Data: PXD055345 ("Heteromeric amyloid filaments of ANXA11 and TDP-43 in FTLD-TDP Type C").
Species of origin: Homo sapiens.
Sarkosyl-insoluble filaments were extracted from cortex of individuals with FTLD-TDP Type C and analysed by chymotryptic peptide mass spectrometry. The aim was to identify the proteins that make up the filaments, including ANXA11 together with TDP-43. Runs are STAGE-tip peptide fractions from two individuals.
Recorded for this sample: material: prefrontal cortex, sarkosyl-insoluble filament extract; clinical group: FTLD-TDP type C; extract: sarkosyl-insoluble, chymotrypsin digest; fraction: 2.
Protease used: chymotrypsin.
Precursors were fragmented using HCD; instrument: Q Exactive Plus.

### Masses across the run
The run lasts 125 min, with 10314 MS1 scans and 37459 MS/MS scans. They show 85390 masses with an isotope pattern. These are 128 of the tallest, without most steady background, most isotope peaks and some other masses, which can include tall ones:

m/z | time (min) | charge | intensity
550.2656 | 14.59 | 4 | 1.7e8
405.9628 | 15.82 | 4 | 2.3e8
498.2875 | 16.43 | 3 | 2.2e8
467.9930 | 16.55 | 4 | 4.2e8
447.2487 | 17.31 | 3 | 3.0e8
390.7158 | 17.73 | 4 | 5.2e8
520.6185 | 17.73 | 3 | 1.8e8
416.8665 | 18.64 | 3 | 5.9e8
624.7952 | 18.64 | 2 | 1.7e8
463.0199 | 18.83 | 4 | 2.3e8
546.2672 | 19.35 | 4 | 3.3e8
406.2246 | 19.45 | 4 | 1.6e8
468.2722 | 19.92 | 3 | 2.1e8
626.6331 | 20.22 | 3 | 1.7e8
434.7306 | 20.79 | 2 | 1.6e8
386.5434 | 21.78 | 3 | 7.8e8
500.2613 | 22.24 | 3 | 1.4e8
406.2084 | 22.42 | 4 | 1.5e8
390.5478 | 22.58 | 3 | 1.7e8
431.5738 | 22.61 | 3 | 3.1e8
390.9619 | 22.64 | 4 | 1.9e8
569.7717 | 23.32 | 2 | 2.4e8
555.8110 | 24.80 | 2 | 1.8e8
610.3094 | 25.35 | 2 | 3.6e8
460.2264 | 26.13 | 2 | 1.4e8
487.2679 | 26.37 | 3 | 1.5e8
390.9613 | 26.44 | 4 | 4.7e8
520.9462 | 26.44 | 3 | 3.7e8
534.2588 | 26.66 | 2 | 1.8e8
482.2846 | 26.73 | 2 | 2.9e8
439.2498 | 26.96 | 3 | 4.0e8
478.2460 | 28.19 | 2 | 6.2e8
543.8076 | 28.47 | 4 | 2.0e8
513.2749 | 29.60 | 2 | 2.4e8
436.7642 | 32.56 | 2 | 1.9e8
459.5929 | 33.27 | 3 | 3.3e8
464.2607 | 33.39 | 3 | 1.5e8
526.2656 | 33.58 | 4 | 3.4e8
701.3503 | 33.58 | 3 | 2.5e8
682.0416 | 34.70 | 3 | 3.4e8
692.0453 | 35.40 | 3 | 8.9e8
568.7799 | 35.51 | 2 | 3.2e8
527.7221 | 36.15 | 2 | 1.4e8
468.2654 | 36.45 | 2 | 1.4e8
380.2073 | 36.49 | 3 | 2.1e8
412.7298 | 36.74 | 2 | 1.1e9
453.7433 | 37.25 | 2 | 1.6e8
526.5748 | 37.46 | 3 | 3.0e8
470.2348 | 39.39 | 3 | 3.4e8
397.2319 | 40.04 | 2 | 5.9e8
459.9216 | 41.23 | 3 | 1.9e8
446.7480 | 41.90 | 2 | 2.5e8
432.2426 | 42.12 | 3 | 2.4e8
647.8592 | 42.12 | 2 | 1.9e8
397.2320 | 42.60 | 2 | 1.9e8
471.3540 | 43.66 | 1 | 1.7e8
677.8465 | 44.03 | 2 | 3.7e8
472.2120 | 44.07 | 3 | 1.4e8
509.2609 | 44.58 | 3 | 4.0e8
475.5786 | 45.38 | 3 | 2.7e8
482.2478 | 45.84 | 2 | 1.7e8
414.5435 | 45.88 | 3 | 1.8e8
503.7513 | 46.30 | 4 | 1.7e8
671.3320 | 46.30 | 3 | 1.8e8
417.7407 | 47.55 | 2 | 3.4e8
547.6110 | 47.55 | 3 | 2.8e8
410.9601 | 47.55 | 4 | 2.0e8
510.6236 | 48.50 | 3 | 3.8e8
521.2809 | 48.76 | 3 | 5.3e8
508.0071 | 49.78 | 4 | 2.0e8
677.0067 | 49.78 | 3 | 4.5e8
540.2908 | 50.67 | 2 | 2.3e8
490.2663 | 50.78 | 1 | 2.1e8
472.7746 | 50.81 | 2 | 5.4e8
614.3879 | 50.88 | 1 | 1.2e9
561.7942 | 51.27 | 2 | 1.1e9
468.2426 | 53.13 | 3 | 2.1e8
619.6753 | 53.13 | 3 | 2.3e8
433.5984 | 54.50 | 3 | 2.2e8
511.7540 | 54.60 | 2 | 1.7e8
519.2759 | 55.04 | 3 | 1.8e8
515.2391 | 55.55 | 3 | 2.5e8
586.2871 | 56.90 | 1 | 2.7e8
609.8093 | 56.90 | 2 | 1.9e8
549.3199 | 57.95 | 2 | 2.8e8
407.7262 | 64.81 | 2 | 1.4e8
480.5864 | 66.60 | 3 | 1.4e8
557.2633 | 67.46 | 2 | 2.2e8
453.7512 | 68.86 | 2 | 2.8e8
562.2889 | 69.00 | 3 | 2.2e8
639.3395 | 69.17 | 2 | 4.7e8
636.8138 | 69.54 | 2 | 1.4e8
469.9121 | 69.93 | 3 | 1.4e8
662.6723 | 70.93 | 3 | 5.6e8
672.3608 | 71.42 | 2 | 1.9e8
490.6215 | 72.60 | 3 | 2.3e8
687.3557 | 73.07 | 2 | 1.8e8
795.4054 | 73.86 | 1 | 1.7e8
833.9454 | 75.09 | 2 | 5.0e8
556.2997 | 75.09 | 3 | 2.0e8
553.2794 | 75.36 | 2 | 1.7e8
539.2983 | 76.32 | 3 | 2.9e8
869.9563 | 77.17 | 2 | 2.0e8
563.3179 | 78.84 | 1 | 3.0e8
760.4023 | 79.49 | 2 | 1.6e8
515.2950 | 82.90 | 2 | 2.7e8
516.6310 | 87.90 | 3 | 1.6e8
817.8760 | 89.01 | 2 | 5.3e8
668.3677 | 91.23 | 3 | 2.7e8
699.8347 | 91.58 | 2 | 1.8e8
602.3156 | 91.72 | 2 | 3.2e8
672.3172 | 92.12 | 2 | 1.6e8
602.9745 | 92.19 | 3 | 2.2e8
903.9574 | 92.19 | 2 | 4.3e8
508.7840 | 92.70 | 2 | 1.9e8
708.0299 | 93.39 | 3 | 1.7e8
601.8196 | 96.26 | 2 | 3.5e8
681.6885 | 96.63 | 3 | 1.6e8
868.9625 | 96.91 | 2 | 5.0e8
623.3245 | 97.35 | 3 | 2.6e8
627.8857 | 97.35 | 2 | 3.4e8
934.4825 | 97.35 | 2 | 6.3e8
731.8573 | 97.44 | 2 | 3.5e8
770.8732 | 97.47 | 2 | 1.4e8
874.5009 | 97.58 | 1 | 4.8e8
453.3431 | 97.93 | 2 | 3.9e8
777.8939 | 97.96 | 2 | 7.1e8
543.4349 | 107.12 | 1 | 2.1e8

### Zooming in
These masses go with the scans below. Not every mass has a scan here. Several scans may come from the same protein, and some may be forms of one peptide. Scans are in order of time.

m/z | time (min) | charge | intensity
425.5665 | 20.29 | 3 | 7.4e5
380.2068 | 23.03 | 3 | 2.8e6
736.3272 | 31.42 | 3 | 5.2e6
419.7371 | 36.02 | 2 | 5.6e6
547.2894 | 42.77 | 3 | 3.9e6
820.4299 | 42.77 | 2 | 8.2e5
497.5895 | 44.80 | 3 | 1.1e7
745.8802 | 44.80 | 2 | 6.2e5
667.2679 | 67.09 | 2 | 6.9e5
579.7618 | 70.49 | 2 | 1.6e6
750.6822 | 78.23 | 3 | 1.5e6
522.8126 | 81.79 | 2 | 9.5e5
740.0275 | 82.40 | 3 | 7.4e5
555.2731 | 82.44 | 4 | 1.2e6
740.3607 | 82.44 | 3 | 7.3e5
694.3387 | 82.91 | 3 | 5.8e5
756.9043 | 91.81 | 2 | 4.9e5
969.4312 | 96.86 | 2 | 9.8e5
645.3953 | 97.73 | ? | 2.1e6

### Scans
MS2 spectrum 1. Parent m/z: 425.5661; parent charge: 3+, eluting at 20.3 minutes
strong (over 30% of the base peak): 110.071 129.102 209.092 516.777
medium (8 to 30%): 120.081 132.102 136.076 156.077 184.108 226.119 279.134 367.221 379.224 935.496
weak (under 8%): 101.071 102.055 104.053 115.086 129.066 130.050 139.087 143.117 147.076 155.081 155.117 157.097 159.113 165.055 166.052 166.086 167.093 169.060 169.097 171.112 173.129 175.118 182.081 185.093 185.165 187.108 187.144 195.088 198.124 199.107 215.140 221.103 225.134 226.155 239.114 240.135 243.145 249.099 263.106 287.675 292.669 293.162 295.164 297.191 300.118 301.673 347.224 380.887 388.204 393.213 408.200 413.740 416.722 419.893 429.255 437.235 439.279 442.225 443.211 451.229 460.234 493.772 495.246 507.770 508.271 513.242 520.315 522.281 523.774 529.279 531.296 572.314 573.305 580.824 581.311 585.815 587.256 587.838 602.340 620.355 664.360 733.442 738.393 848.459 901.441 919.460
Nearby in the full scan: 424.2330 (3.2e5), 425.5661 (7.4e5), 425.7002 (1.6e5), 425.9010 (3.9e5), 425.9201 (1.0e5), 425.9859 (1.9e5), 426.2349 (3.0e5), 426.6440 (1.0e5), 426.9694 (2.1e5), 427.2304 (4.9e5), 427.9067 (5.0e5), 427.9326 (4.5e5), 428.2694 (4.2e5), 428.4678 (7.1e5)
Possible sequences:
* NKPSDGRPKYL (confidence 0.99)
Matched peaks:
- 132.102: y1
- 136.076: Imm-Y
- 225.134: b2-H2O
- 226.119: b2-NH3
- 243.145: b2
- 295.164: y2
- 300.118: internal-PSD
- 367.221: y6++
- 419.893: p-NH3+++
- 439.279: internal-GRPK
- 507.770: y9-H2O++
- 508.271: y9-NH3++
- 513.242: internal-PSDGR
- 516.777: y9++
- 520.315: y4
- 572.314: y10-NH3++
- 580.824: y10++
- 733.442: y6
- 848.459: y7
- 935.496: y8

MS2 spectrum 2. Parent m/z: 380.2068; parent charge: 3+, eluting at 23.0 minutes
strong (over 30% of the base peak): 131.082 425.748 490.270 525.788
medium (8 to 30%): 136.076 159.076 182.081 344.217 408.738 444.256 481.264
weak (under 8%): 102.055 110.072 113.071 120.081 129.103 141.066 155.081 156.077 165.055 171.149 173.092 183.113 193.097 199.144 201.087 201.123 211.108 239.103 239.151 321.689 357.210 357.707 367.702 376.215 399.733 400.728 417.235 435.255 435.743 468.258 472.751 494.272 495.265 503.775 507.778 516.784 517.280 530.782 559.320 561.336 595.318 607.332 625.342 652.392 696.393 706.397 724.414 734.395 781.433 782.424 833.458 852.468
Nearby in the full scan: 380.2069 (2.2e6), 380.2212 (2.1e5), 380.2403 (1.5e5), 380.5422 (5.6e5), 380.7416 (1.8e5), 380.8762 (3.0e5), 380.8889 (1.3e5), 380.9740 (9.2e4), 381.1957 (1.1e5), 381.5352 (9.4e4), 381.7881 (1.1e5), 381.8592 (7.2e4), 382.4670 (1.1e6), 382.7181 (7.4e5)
Possible sequences:
* SAEVRTRVGY with an M+1 precursor (confidence 0.99)
Matched peaks:
- 102.055: Imm-E
- 131.082: a2
- 136.076: Imm-Y
- 141.066: b2-H2O
- 159.076: b2
- 173.092: internal-AE-CO
- 182.081: y1
- 201.087: internal-AE
- 239.103: y2
- 367.702: y6-NH3++
- 376.215: y6++
- 417.235: y7-NH3++
- 425.748: y7++
- 481.264: y8-H2O++
- 490.270: y8++
- 494.272: y4
- 516.784: y9-H2O++
- 517.280: y9-NH3++
- 525.788: y9++
- 595.318: y5
- 734.395: y6-NH3
- 782.424: b7-H2O
- 833.458: y7-NH3

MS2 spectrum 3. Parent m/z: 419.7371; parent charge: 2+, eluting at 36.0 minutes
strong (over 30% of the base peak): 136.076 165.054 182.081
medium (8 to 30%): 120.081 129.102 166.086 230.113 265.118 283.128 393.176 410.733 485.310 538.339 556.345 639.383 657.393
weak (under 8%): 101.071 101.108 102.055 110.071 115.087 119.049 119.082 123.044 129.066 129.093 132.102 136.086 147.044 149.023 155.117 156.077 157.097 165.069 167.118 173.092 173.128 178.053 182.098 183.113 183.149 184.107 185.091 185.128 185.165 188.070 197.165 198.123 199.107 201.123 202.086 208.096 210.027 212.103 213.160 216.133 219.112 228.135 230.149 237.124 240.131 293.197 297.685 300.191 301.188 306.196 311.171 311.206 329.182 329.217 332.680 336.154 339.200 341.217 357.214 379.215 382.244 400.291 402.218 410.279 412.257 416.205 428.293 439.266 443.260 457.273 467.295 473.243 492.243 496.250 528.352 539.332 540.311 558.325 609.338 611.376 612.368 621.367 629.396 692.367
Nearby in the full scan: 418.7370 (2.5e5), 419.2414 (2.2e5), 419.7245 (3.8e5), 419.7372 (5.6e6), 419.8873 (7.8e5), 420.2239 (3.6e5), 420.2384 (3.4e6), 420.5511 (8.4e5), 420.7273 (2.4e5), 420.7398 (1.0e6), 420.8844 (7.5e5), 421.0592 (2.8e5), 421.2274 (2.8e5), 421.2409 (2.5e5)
Possible sequences:
* KSLVGATY (confidence 0.98)
Matched peaks:
- 101.071: internal-GA-CO
- 101.108: a1
- 129.066: internal-GA
- 129.102: internal-VG-CO
- 136.076: Imm-Y
- 157.097: internal-VG
- 173.092: internal-AT
- 173.128: internal-SL-CO
- 182.081: y1
- 183.113: internal-SL-H2O
- 185.165: internal-LV-CO
- 198.123: b2-H2O
- 199.107: b2-NH3
- 201.123: internal-SL
- 212.103: internal-GAT-H2O
- 213.160: internal-LV
- 216.133: b2
- 228.135: internal-VGA
- 230.113: internal-GAT
- 265.118: y2-H2O
- 283.128: y2
- 300.191: internal-SLV
- 311.206: b3-H2O
- 329.182: internal-VGAT
- 329.217: b3
- 336.154: y3-H2O
- 341.217: internal-LVGA
- 357.214: internal-SLVG
- 393.176: y4-H2O
- 410.279: b4-H2O
- 410.733: p-H2O++
- 467.295: b5-H2O
- 485.310: b5
- 492.243: y5-H2O
- 528.352: a6
- 538.339: b6-H2O
- 556.345: b6
- 629.396: a7
- 639.383: b7-H2O
- 657.393: b7
- 692.367: y7-H2O

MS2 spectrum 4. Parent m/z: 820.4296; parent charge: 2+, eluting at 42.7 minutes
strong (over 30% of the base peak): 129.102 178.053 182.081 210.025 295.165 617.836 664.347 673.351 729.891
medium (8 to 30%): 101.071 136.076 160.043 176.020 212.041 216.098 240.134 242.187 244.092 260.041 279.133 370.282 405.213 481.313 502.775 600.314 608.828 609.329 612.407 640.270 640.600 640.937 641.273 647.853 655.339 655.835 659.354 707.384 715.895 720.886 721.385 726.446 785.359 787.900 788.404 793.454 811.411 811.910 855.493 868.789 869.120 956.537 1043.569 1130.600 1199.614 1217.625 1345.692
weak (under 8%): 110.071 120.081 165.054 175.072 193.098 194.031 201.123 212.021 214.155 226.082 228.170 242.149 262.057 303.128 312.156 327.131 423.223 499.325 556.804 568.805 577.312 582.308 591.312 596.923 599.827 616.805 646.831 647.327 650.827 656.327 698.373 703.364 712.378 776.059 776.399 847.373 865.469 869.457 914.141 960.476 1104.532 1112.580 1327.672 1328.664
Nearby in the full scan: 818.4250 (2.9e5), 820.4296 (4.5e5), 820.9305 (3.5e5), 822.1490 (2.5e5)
Possible sequences:
* KIKEINETSSSQLY (confidence 0.99)
Matched peaks:
- 101.071: Imm-Q
- 136.076: Imm-Y
- 182.081: y1
- 242.187: b2
- 295.165: y2
- 303.128: internal-SSQ
- 370.282: b3
- 405.213: y3-H2O
- 423.223: y3
- 481.313: b4-H2O
- 499.325: b4
- 556.804: b10-H2O++
- 600.314: b11-H2O++
- 609.329: b11++
- 612.407: b5
- 664.347: b12-H2O++
- 673.351: b12++
- 720.886: b13-H2O++
- 721.385: b13-NH3++
- 726.446: b6
- 729.891: b13++
- 785.359: y7
- 811.910: p-NH3++
- 855.493: b7
- 956.537: b8
- 1043.569: b9
- 1112.580: b10-H2O
- 1130.600: b10
- 1199.614: b11-H2O
- 1217.625: b11
- 1327.672: b12-H2O
- 1328.664: b12-NH3
- 1345.692: b12

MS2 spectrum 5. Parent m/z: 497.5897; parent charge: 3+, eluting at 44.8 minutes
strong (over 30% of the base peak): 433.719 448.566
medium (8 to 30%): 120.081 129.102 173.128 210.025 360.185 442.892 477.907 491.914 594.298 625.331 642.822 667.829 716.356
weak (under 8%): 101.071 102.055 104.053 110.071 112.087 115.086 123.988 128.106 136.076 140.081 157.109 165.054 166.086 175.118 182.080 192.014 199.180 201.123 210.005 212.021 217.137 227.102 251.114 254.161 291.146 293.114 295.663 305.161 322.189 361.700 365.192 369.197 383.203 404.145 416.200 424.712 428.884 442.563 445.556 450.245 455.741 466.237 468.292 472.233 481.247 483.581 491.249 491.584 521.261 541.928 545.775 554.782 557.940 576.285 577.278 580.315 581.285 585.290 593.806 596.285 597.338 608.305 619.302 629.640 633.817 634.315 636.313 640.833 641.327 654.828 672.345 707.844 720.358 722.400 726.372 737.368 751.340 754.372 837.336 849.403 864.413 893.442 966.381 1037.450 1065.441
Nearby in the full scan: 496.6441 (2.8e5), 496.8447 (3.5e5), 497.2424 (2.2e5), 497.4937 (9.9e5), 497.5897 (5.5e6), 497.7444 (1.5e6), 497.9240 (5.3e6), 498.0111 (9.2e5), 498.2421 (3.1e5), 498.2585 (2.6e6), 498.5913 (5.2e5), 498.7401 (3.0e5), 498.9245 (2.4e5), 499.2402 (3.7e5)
Possible sequences:
* RPELEERMQRF (confidence 0.99)
Matched peaks:
- 101.071: Imm-Q
- 102.055: Imm-E
- 104.053: Imm-M
- 112.087: Imm-R-NH3
- 120.081: Imm-F
- 166.086: y1
- 254.161: b2
- 291.146: y4++
- 305.161: y2-NH3
- 322.189: y2
- 365.192: b3-H2O
- 369.197: y5++
- 383.203: b3
- 424.712: y6-H2O++
- 433.719: y6++
- 445.556: y10+++
- 450.245: y3
- 455.741: b7++
- 491.584: p-H2O+++
- 491.914: p-NH3+++
- 521.261: b8++
- 545.775: y8-H2O++
- 554.782: y8++
- 576.285: b9-H2O++
- 581.285: y4
- 585.290: b9++
- 597.338: a5
- 608.305: b5-NH3
- 619.302: y9++
- 625.331: b5
- 654.828: b10-NH3++
- 667.829: y10++
- 720.358: y5-NH3
- 754.372: b6
- 849.403: y6-NH3
- 893.442: b7-NH3

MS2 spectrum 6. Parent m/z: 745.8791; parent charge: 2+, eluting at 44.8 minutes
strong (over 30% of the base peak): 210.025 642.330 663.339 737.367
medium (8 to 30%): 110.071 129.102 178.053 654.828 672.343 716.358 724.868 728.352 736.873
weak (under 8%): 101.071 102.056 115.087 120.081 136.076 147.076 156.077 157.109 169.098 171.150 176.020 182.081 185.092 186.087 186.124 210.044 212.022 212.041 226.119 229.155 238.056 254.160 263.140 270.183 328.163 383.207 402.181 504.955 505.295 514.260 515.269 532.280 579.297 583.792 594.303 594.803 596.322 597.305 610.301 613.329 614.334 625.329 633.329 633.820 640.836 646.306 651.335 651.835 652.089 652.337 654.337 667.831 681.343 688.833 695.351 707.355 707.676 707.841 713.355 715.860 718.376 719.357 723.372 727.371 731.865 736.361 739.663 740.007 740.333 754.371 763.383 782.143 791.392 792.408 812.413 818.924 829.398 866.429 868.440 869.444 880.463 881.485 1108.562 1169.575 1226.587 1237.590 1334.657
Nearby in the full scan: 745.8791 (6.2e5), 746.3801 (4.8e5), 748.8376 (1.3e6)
The same neutral mass as scan 5, in a different charge state and at about the same time. Recurring here: scan 5's b2, b3, b5, b6 and y10++.
Possible sequences:
* RPELEERMQRF (confidence 0.99)
Matched peaks:
- 101.071: Imm-Q
- 102.056: Imm-E
- 120.081: Imm-F
- 254.160: b2
- 383.207: b3
- 610.301: y9-H2O++
- 625.329: b5
- 654.337: b10-H2O++
- 654.828: b10-NH3++
- 663.339: b10++
- 667.831: y10++
- 736.361: b6-H2O
- 736.873: p-H2O++
- 737.367: p-NH3++
- 754.371: b6
- 866.429: y6
- 1108.562: y8
- 1169.575: b9
- 1237.590: y9
- 1334.657: y10

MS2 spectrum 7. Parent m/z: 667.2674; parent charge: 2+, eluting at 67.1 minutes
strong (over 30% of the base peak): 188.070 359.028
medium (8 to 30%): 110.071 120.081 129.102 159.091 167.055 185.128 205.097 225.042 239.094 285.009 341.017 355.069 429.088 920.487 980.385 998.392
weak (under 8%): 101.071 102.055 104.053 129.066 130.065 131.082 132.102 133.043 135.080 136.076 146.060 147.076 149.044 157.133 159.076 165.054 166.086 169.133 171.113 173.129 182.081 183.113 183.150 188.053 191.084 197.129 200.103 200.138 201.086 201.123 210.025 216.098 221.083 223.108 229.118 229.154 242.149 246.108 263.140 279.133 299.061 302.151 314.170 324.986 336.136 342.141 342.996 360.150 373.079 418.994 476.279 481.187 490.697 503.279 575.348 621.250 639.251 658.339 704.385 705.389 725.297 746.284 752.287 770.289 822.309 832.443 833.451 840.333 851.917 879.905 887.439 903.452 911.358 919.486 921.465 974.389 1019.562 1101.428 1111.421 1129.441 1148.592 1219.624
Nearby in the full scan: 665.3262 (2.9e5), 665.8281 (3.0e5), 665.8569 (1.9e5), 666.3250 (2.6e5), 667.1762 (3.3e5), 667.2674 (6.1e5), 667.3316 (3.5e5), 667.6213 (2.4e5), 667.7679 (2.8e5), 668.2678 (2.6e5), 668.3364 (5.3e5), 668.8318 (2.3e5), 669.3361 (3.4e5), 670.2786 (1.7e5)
Possible sequences:
* TGSNPMHDASMW (confidence 0.99)
Matched peaks:
- 104.053: Imm-M
- 110.071: Imm-H
- 131.082: a2
- 159.076: b2
- 159.091: Imm-W
- 205.097: y1
- 246.108: b3
- 336.136: y2
- 342.141: b4-H2O
- 360.150: b4
- 481.187: internal-PMHD
- 490.697: b10-H2O++
- 639.251: internal-PMHDAS
- 725.297: b7
- 746.284: y6
- 822.309: b8-H2O
- 840.333: b8
- 911.358: b9
- 974.389: y8
- 980.385: b10-H2O
- 998.392: b10
- 1111.421: b11-H2O
- 1129.441: b11

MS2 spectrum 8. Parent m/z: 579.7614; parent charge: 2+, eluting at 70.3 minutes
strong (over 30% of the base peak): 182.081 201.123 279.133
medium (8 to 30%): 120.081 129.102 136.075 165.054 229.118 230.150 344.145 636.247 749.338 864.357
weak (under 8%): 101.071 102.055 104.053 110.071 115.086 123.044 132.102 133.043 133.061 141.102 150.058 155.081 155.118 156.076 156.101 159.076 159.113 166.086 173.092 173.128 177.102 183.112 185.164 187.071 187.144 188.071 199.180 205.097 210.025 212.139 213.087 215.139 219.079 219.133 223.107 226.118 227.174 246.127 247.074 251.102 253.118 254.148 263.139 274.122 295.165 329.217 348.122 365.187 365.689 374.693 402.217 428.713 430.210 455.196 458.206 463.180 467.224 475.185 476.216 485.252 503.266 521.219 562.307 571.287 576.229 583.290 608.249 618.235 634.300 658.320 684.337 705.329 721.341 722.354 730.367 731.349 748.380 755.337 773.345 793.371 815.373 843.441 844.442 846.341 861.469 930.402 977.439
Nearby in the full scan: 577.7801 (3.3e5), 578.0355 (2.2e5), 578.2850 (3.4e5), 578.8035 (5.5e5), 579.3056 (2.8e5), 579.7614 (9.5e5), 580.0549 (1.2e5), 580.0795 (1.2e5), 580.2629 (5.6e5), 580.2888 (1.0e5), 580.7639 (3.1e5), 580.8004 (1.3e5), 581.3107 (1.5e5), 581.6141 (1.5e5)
Possible sequences:
* DIDMTKC[Carbamidomethyl]IY (confidence 0.99)
Matched peaks:
- 104.053: Imm-M
- 133.043: Imm-C(cam)
- 136.075: Imm-Y
- 182.081: y1
- 201.123: a2
- 229.118: b2
- 295.165: y2
- 344.145: b3
- 348.122: internal-DMT
- 402.217: internal-KC[Carbamidomethyl]I
- 455.196: y3
- 475.185: b4
- 476.216: internal-DMTK
- 503.266: internal-TKC[Carbamidomethyl]I
- 521.219: internal-MTKC[Carbamidomethyl]
- 576.229: b5
- 583.290: y4
- 684.337: y5
- 815.373: y6
- 846.341: b7-H2O
- 864.357: b7
- 930.402: y7
- 977.439: b8

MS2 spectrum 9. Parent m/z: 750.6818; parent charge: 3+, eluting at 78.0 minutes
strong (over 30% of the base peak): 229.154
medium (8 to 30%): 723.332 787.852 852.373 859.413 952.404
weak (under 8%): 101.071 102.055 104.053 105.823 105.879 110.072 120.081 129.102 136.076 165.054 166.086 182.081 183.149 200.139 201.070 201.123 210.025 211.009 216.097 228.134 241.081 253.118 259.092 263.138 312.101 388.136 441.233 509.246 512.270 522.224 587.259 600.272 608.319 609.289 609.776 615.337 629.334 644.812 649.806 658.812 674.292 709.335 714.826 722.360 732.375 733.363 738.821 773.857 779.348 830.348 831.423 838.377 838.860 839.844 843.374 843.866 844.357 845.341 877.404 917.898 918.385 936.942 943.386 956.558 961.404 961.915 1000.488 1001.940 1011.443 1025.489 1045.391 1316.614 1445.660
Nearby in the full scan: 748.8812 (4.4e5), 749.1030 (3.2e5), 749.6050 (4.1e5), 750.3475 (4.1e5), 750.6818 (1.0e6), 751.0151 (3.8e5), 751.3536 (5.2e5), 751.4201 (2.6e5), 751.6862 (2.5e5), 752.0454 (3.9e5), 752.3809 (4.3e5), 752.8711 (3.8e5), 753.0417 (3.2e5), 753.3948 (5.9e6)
Possible sequences:
* NISGHVNHPC[Carbamidomethyl]TVEEEMSVPL with an M+1 precursor (confidence 0.99)
Matched peaks:
- 102.055: Imm-E
- 104.053: Imm-M
- 110.072: Imm-H
- 200.139: a2
- 201.123: internal-IS
- 228.134: b2
- 229.154: y2
- 241.081: internal-EE-H2O
- 259.092: internal-EE
- 388.136: internal-EEE
- 509.246: b5
- 600.272: b11-H2O++
- 608.319: b6
- 649.806: b12-H2O++
- 658.812: b12++
- 714.826: b13-NH3++
- 722.360: b7
- 723.332: b13++
- 779.348: b14-NH3++
- 787.852: b14++
- 831.423: a8
- 843.374: b15-H2O++
- 843.866: b15-NH3++
- 852.373: b15++
- 859.413: b8
- 917.898: b16++
- 952.404: b17-H2O++
- 961.404: b17++
- 1001.940: b18-H2O++
- 1011.443: y18++
- 1316.614: b12
- 1445.660: b13

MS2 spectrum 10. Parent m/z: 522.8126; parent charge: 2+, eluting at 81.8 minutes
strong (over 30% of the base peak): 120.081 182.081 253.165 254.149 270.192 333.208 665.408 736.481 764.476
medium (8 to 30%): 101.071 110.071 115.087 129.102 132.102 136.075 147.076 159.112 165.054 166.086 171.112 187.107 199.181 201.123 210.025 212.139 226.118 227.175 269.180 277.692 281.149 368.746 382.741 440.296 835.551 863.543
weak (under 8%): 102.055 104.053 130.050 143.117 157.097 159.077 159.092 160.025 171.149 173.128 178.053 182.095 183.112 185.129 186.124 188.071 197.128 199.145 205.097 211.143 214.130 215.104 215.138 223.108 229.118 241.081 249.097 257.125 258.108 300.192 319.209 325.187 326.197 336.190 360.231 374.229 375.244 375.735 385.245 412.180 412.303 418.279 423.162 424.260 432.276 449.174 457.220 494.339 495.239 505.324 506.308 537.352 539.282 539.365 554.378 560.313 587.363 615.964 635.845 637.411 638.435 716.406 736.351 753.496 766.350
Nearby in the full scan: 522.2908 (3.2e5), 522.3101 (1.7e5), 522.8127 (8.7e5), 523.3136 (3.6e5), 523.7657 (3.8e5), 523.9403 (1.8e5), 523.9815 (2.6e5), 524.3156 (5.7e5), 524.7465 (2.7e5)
Possible sequences:
* GRLLPQVVY (confidence 0.99)
Matched peaks:
- 101.071: Imm-Q
- 136.075: Imm-Y
- 182.081: y1
- 212.139: b4-NH3++
- 214.130: b2
- 269.180: b5++
- 281.149: y2
- 325.187: internal-PQV
- 333.208: b6++
- 374.229: b7-NH3++
- 382.741: b7++
- 412.303: a4
- 432.276: b8++
- 440.296: b4
- 537.352: b5
- 637.411: a6
- 665.408: b6
- 736.481: a7
- 764.476: b7
- 835.551: a8
- 863.543: b8

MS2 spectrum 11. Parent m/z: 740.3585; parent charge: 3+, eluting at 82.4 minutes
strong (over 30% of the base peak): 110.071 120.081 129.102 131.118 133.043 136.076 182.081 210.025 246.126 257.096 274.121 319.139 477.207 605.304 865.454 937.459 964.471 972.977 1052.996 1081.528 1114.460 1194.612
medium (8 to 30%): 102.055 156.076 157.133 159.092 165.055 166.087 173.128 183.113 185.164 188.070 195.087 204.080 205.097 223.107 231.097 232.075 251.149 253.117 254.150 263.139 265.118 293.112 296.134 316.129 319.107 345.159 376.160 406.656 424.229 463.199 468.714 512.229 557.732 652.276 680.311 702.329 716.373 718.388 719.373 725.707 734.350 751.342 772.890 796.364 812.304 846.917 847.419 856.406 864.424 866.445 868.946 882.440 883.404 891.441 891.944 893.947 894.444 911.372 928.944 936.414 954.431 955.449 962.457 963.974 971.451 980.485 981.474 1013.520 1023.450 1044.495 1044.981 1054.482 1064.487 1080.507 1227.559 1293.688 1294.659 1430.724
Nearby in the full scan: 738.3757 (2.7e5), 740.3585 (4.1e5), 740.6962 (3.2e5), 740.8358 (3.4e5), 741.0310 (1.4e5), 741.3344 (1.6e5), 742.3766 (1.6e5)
Possible sequences:
* IC[Carbamidomethyl]ASNQNHVLTDFIKTGHY with an M+1 precursor (confidence 0.99)
Matched peaks:
- 110.071: Imm-H
- 120.081: Imm-F
- 133.043: Imm-C(cam)
- 136.076: Imm-Y
- 182.081: y1
- 195.087: internal-GH
- 204.080: internal-C[Carbamidomethyl]A-CO
- 232.075: internal-C[Carbamidomethyl]A
- 246.126: a2
- 274.121: b2
- 296.134: internal-TGH
- 319.107: internal-C[Carbamidomethyl]AS
- 319.139: y2
- 345.159: b3
- 376.160: y3
- 424.229: y7-H2O++
- 463.199: b8++
- 477.207: y4
- 605.304: y5
- 702.329: y18+++
- 718.388: y6
- 734.350: p-NH3+++
- 772.890: y13++
- 865.454: y7
- 893.947: y15++
- 894.444: y15++ isotope
- 928.944: y16-NH3++
- 937.459: y16++
- 963.974: y17-H2O++
- 964.471: y17-NH3++
- 972.977: y17++
- 980.485: y8
- 1052.996: y18++
- 1081.528: y9
- 1194.612: y10
- 1293.688: y11

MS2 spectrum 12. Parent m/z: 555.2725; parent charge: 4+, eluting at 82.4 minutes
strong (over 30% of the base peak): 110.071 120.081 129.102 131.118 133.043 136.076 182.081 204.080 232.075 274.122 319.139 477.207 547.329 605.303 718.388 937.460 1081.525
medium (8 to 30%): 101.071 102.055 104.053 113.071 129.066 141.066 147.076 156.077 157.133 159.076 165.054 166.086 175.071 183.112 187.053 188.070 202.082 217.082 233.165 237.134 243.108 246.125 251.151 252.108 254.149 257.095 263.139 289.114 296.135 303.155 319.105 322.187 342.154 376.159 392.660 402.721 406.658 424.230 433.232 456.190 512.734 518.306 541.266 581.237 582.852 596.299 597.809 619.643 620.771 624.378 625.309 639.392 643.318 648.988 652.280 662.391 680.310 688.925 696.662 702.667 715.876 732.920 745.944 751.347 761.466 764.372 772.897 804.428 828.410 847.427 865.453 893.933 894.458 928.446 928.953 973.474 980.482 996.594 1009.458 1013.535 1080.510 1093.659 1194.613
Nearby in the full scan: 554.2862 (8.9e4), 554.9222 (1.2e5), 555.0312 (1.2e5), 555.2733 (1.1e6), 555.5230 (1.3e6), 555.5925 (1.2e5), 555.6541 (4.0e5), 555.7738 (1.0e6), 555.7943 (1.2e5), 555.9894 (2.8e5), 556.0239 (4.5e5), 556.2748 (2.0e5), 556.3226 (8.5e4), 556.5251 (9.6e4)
Possible sequences:
* IC[Carbamidomethyl]ASNQNHVLTDFIKTGHY (confidence 0.99)
Matched peaks:
- 101.071: Imm-Q
- 110.071: Imm-H
- 120.081: Imm-F
- 133.043: Imm-C(cam)
- 136.076: Imm-Y
- 141.066: internal-AS-H2O
- 159.076: internal-AS
- 182.081: y1
- 202.082: internal-SN
- 204.080: internal-C[Carbamidomethyl]A-CO
- 217.082: internal-TD
- 232.075: internal-C[Carbamidomethyl]A
- 237.134: internal-HV
- 243.108: internal-NQ
- 246.125: a2
- 252.108: internal-NH
- 274.122: b2
- 296.135: internal-TGH
- 303.155: y5++
- 319.105: internal-C[Carbamidomethyl]AS
- 319.139: y2
- 376.159: y3
- 424.230: y7-H2O++
- 433.232: y7++
- 477.207: y4
- 512.734: b9++
- 541.266: y9++
- 596.299: y15+++
- 597.809: y10++
- 605.303: y5
- 625.309: y16+++
- 648.988: y17+++
- 715.876: y12++
- 718.388: y6
- 772.897: y13++
- 828.410: y14-NH3++
- 865.453: y7
- 928.446: y16-H2O++
- 928.953: y16-NH3++
- 937.460: y16++
- 980.482: y8
- 1081.525: y9
- 1194.613: y10

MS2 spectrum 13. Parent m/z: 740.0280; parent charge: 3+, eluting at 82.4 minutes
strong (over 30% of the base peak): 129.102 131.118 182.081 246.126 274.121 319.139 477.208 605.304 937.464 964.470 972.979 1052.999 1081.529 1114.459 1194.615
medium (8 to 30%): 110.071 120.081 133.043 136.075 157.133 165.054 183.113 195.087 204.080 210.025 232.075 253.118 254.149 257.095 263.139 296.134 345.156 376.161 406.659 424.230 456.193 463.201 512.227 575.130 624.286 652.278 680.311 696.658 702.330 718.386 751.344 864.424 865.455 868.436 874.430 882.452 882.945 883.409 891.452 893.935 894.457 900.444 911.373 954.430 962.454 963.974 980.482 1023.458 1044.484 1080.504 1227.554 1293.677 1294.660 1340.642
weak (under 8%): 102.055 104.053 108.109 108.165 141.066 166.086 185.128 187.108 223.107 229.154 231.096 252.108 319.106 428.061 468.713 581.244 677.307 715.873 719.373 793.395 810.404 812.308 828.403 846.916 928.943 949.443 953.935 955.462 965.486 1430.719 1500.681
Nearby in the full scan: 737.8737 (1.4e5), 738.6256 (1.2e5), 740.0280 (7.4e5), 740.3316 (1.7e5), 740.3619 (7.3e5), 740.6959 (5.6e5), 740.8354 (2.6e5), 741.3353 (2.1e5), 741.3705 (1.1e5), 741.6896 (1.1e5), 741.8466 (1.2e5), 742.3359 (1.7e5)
The same neutral mass as scan 12, in a different charge state and at about the same time. Shared peaks include scan 12's y5, y6, y7, y8, y9, y10, y12++ and y16++.
Possible sequences:
* IC[Carbamidomethyl]ASNQNHVLTDFIKTGHY (confidence 0.99)
Matched peaks:
- 110.071: Imm-H
- 120.081: Imm-F
- 133.043: Imm-C(cam)
- 136.075: Imm-Y
- 182.081: y1
- 195.087: internal-GH
- 204.080: internal-C[Carbamidomethyl]A-CO
- 232.075: internal-C[Carbamidomethyl]A
- 246.126: a2
- 252.108: internal-NH
- 274.121: b2
- 296.134: internal-TGH
- 319.106: internal-C[Carbamidomethyl]AS
- 319.139: y2
- 345.156: b3
- 376.161: y3
- 424.230: y7-H2O++
- 463.201: b8++
- 477.208: y4
- 605.304: y5
- 677.307: b12++
- 702.330: y18+++
- 715.873: y12++
- 718.386: y6
- 828.403: y14-NH3++
- 865.455: y7
- 893.935: y15++
- 928.943: y16-NH3++
- 937.464: y16++
- 963.974: y17-H2O++
- 964.470: y17-NH3++
- 972.979: y17++
- 980.482: y8
- 1044.484: y18-NH3++
- 1052.999: y18++
- 1081.529: y9
- 1194.615: y10
- 1293.677: y11
- 1500.681: b13

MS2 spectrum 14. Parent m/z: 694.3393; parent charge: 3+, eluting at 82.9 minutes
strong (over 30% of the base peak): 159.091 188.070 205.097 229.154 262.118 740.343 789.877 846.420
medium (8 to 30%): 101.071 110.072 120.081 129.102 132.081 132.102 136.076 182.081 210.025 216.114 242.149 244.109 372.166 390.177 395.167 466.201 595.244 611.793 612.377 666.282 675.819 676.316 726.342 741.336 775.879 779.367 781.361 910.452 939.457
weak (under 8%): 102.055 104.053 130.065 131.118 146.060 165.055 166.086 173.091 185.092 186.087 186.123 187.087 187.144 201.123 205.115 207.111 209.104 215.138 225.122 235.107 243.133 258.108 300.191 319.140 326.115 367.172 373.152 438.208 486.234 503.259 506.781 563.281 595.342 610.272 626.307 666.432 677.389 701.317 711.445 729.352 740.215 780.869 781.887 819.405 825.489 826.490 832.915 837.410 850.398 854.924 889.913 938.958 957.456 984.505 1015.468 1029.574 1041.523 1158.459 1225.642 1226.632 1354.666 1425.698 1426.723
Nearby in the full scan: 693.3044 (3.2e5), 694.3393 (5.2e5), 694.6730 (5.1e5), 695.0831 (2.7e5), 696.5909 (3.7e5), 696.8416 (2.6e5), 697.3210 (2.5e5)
Possible sequences:
* AGEHAEAIASREQEVLQGW (confidence 0.99)
Matched peaks:
- 101.071: a2
- 102.055: Imm-E
- 110.072: Imm-H
- 159.091: Imm-W
- 186.087: internal-QG
- 187.087: y1-H2O
- 205.097: y1
- 209.104: internal-HA
- 242.149: internal-LQ
- 244.109: y2-H2O
- 258.108: b3
- 262.118: y2
- 367.172: a4
- 372.166: y3-H2O
- 373.152: y3-NH3
- 390.177: y3
- 395.167: b4
- 438.208: a5
- 466.201: b5
- 486.234: y4-NH3
- 503.259: y4
- 595.244: b6
- 611.793: b12++
- 666.282: b7
- 675.819: b13++
- 676.316: b13++ isotope
- 740.343: b14++
- 779.367: b8
- 780.869: b15-H2O++
- 781.361: b15-NH3++
- 789.877: b15++
- 837.410: b16-H2O++
- 846.420: b16++
- 850.398: b9
- 910.452: b17++
- 938.958: b18++
- 939.457: b18++ isotope

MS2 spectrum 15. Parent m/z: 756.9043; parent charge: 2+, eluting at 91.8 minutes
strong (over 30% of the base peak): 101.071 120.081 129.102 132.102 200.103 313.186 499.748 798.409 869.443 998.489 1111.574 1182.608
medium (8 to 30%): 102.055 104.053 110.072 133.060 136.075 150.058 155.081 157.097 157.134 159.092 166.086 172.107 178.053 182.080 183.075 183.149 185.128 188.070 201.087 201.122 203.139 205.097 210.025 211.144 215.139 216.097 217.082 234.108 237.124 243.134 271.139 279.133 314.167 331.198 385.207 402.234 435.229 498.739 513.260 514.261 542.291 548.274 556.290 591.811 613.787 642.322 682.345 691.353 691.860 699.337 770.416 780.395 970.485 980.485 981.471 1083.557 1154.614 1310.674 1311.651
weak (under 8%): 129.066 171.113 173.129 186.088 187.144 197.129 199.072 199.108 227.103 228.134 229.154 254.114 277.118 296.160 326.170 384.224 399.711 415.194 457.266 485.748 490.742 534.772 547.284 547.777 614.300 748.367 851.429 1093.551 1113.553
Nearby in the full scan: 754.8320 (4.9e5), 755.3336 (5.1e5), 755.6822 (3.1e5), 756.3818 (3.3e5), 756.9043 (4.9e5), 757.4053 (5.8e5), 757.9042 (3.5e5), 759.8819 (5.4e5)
Possible sequences:
* EERVQGVAELAQAL (confidence 0.99)
Matched peaks:
- 101.071: Imm-Q
- 102.055: a1
- 129.102: internal-GV-CO
- 132.102: y1
- 157.097: internal-GV
- 171.113: internal-VA
- 172.107: internal-AQ-CO
- 183.075: internal-AE-H2O
- 185.128: y2-H2O
- 186.088: internal-QG
- 200.103: internal-AQ
- 201.087: internal-AE
- 203.139: y2
- 215.139: internal-EL-CO
- 228.134: internal-VQ
- 243.134: internal-EL
- 271.139: internal-AQA
- 313.186: y3-H2O
- 314.167: y3-NH3
- 331.198: y3
- 384.224: y4-H2O
- 385.207: y4-NH3
- 399.711: b7++
- 402.234: y4
- 415.194: b3
- 435.229: b8++
- 490.742: b9-H2O++
- 499.748: b9++
- 514.261: b4
- 547.284: b10-H2O++
- 547.777: b10-NH3++
- 556.290: b10++
- 591.811: b11++
- 642.322: b5
- 682.345: b13-H2O++
- 691.353: b13++
- 691.860: b13++ isotope
- 699.337: b6
- 770.416: a7
- 780.395: b7-H2O
- 798.409: b7
- 851.429: b8-H2O
- 869.443: b8
- 980.485: b9-H2O
- 981.471: b9-NH3
- 998.489: b9
- 1111.574: b10
- 1154.614: a11
- 1182.608: b11
- 1310.674: b12

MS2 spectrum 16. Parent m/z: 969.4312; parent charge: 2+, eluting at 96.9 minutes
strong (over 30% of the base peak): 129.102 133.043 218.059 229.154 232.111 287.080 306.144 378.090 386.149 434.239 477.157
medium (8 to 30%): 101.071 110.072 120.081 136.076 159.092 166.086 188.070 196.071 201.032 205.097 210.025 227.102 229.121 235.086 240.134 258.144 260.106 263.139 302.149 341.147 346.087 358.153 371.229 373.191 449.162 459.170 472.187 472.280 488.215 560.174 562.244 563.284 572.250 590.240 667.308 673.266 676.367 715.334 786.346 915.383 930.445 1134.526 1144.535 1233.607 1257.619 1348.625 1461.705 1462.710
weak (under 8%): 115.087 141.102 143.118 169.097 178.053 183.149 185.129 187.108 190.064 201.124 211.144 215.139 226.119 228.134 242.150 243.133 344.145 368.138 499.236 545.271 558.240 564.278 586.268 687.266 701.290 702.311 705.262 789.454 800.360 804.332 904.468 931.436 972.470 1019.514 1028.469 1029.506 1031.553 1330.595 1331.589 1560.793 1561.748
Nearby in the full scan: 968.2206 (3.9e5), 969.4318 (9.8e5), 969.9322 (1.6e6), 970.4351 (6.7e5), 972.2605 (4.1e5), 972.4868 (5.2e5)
Possible sequences:
* GC[Carbamidomethyl]C[Carbamidomethyl]VIDVDDDILEKTW (confidence 0.99)
Matched peaks:
- 133.043: Imm-C(cam)
- 159.092: Imm-W
- 190.064: a2
- 205.097: y1
- 218.059: b2
- 306.144: y2
- 344.145: internal-DDI
- 346.087: internal-DDD
- 371.229: internal-LEK
- 373.191: internal-C[Carbamidomethyl]VI
- 378.090: b3
- 434.239: y3
- 449.162: a4
- 459.170: internal-DDDI
- 477.157: b4
- 488.215: internal-C[Carbamidomethyl]VID
- 545.271: y4-H2O
- 562.244: a5
- 563.284: y4
- 590.240: b5
- 676.367: y5
- 687.266: b6-H2O
- 705.262: b6
- 789.454: y6
- 804.332: b7
- 904.468: y7
- 1019.514: y8
- 1134.526: y9
- 1233.607: y10
- 1330.595: y11-H2O
- 1331.589: y11-NH3
- 1348.625: y11
- 1461.705: y12
- 1462.710: y12 isotope
- 1560.793: y13

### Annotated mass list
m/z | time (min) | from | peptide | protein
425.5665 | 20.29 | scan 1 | NKPSDGRPKYL | NDUFV1
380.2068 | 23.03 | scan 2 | SAEVRTRVGY with an M+1 precursor | SPTBN4
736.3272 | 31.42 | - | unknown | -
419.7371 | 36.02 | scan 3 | KSLVGATY | THNSL1
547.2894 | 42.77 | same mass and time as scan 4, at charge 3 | KIKEINETSSSQLY | THNSL1
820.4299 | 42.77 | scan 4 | KIKEINETSSSQLY | THNSL1
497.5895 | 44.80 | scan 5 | RPELEERMQRF | NDUFV1
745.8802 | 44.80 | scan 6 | RPELEERMQRF | NDUFV1
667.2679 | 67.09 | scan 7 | TGSNPMHDASMW | THNSL1
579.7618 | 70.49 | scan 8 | DIDMTKC[Carbamidomethyl]IY | NDUFS8
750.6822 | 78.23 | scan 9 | NISGHVNHPC[Carbamidomethyl]TVEEEMSVPL with an M+1 precursor | NDUFV1
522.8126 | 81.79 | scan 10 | GRLLPQVVY | THNSL1
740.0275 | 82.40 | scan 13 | IC[Carbamidomethyl]ASNQNHVLTDFIKTGHY | THNSL1
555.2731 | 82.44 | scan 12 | IC[Carbamidomethyl]ASNQNHVLTDFIKTGHY | THNSL1
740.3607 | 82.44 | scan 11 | IC[Carbamidomethyl]ASNQNHVLTDFIKTGHY with an M+1 precursor | THNSL1
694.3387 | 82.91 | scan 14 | AGEHAEAIASREQEVLQGW | SPTBN4
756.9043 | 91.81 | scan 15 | EERVQGVAELAQAL | SPTBN4
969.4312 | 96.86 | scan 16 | GC[Carbamidomethyl]C[Carbamidomethyl]VIDVDDDILEKTW | THNSL1
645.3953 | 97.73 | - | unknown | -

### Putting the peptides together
- Scans 1, 5, 6 and 9: 3 peptides of NADH dehydrogenase [ubiquinone] flavoprotein 1, mitochondrial (NDUFV1, P49821). These scans cover residues 103-113, 277-296 and 443-453 of its 464 residues.
- Scans 2, 14 and 15: 3 peptides of Spectrin beta chain, non-erythrocytic 4 (SPTBN4, Q9H254). These scans cover residues 482-495, 1906-1924 and 2169-2178 of its 2564 residues.
- Scans 3, 4, 7, 10, 11, 12, 13 and 16: 6 peptides of Threonine synthase-like 1 (THNSL1, Q8IYQ7). These scans cover residues 80-95, 132-143, 281-288, 474-482, 531-549 and 680-693 of its 743 residues.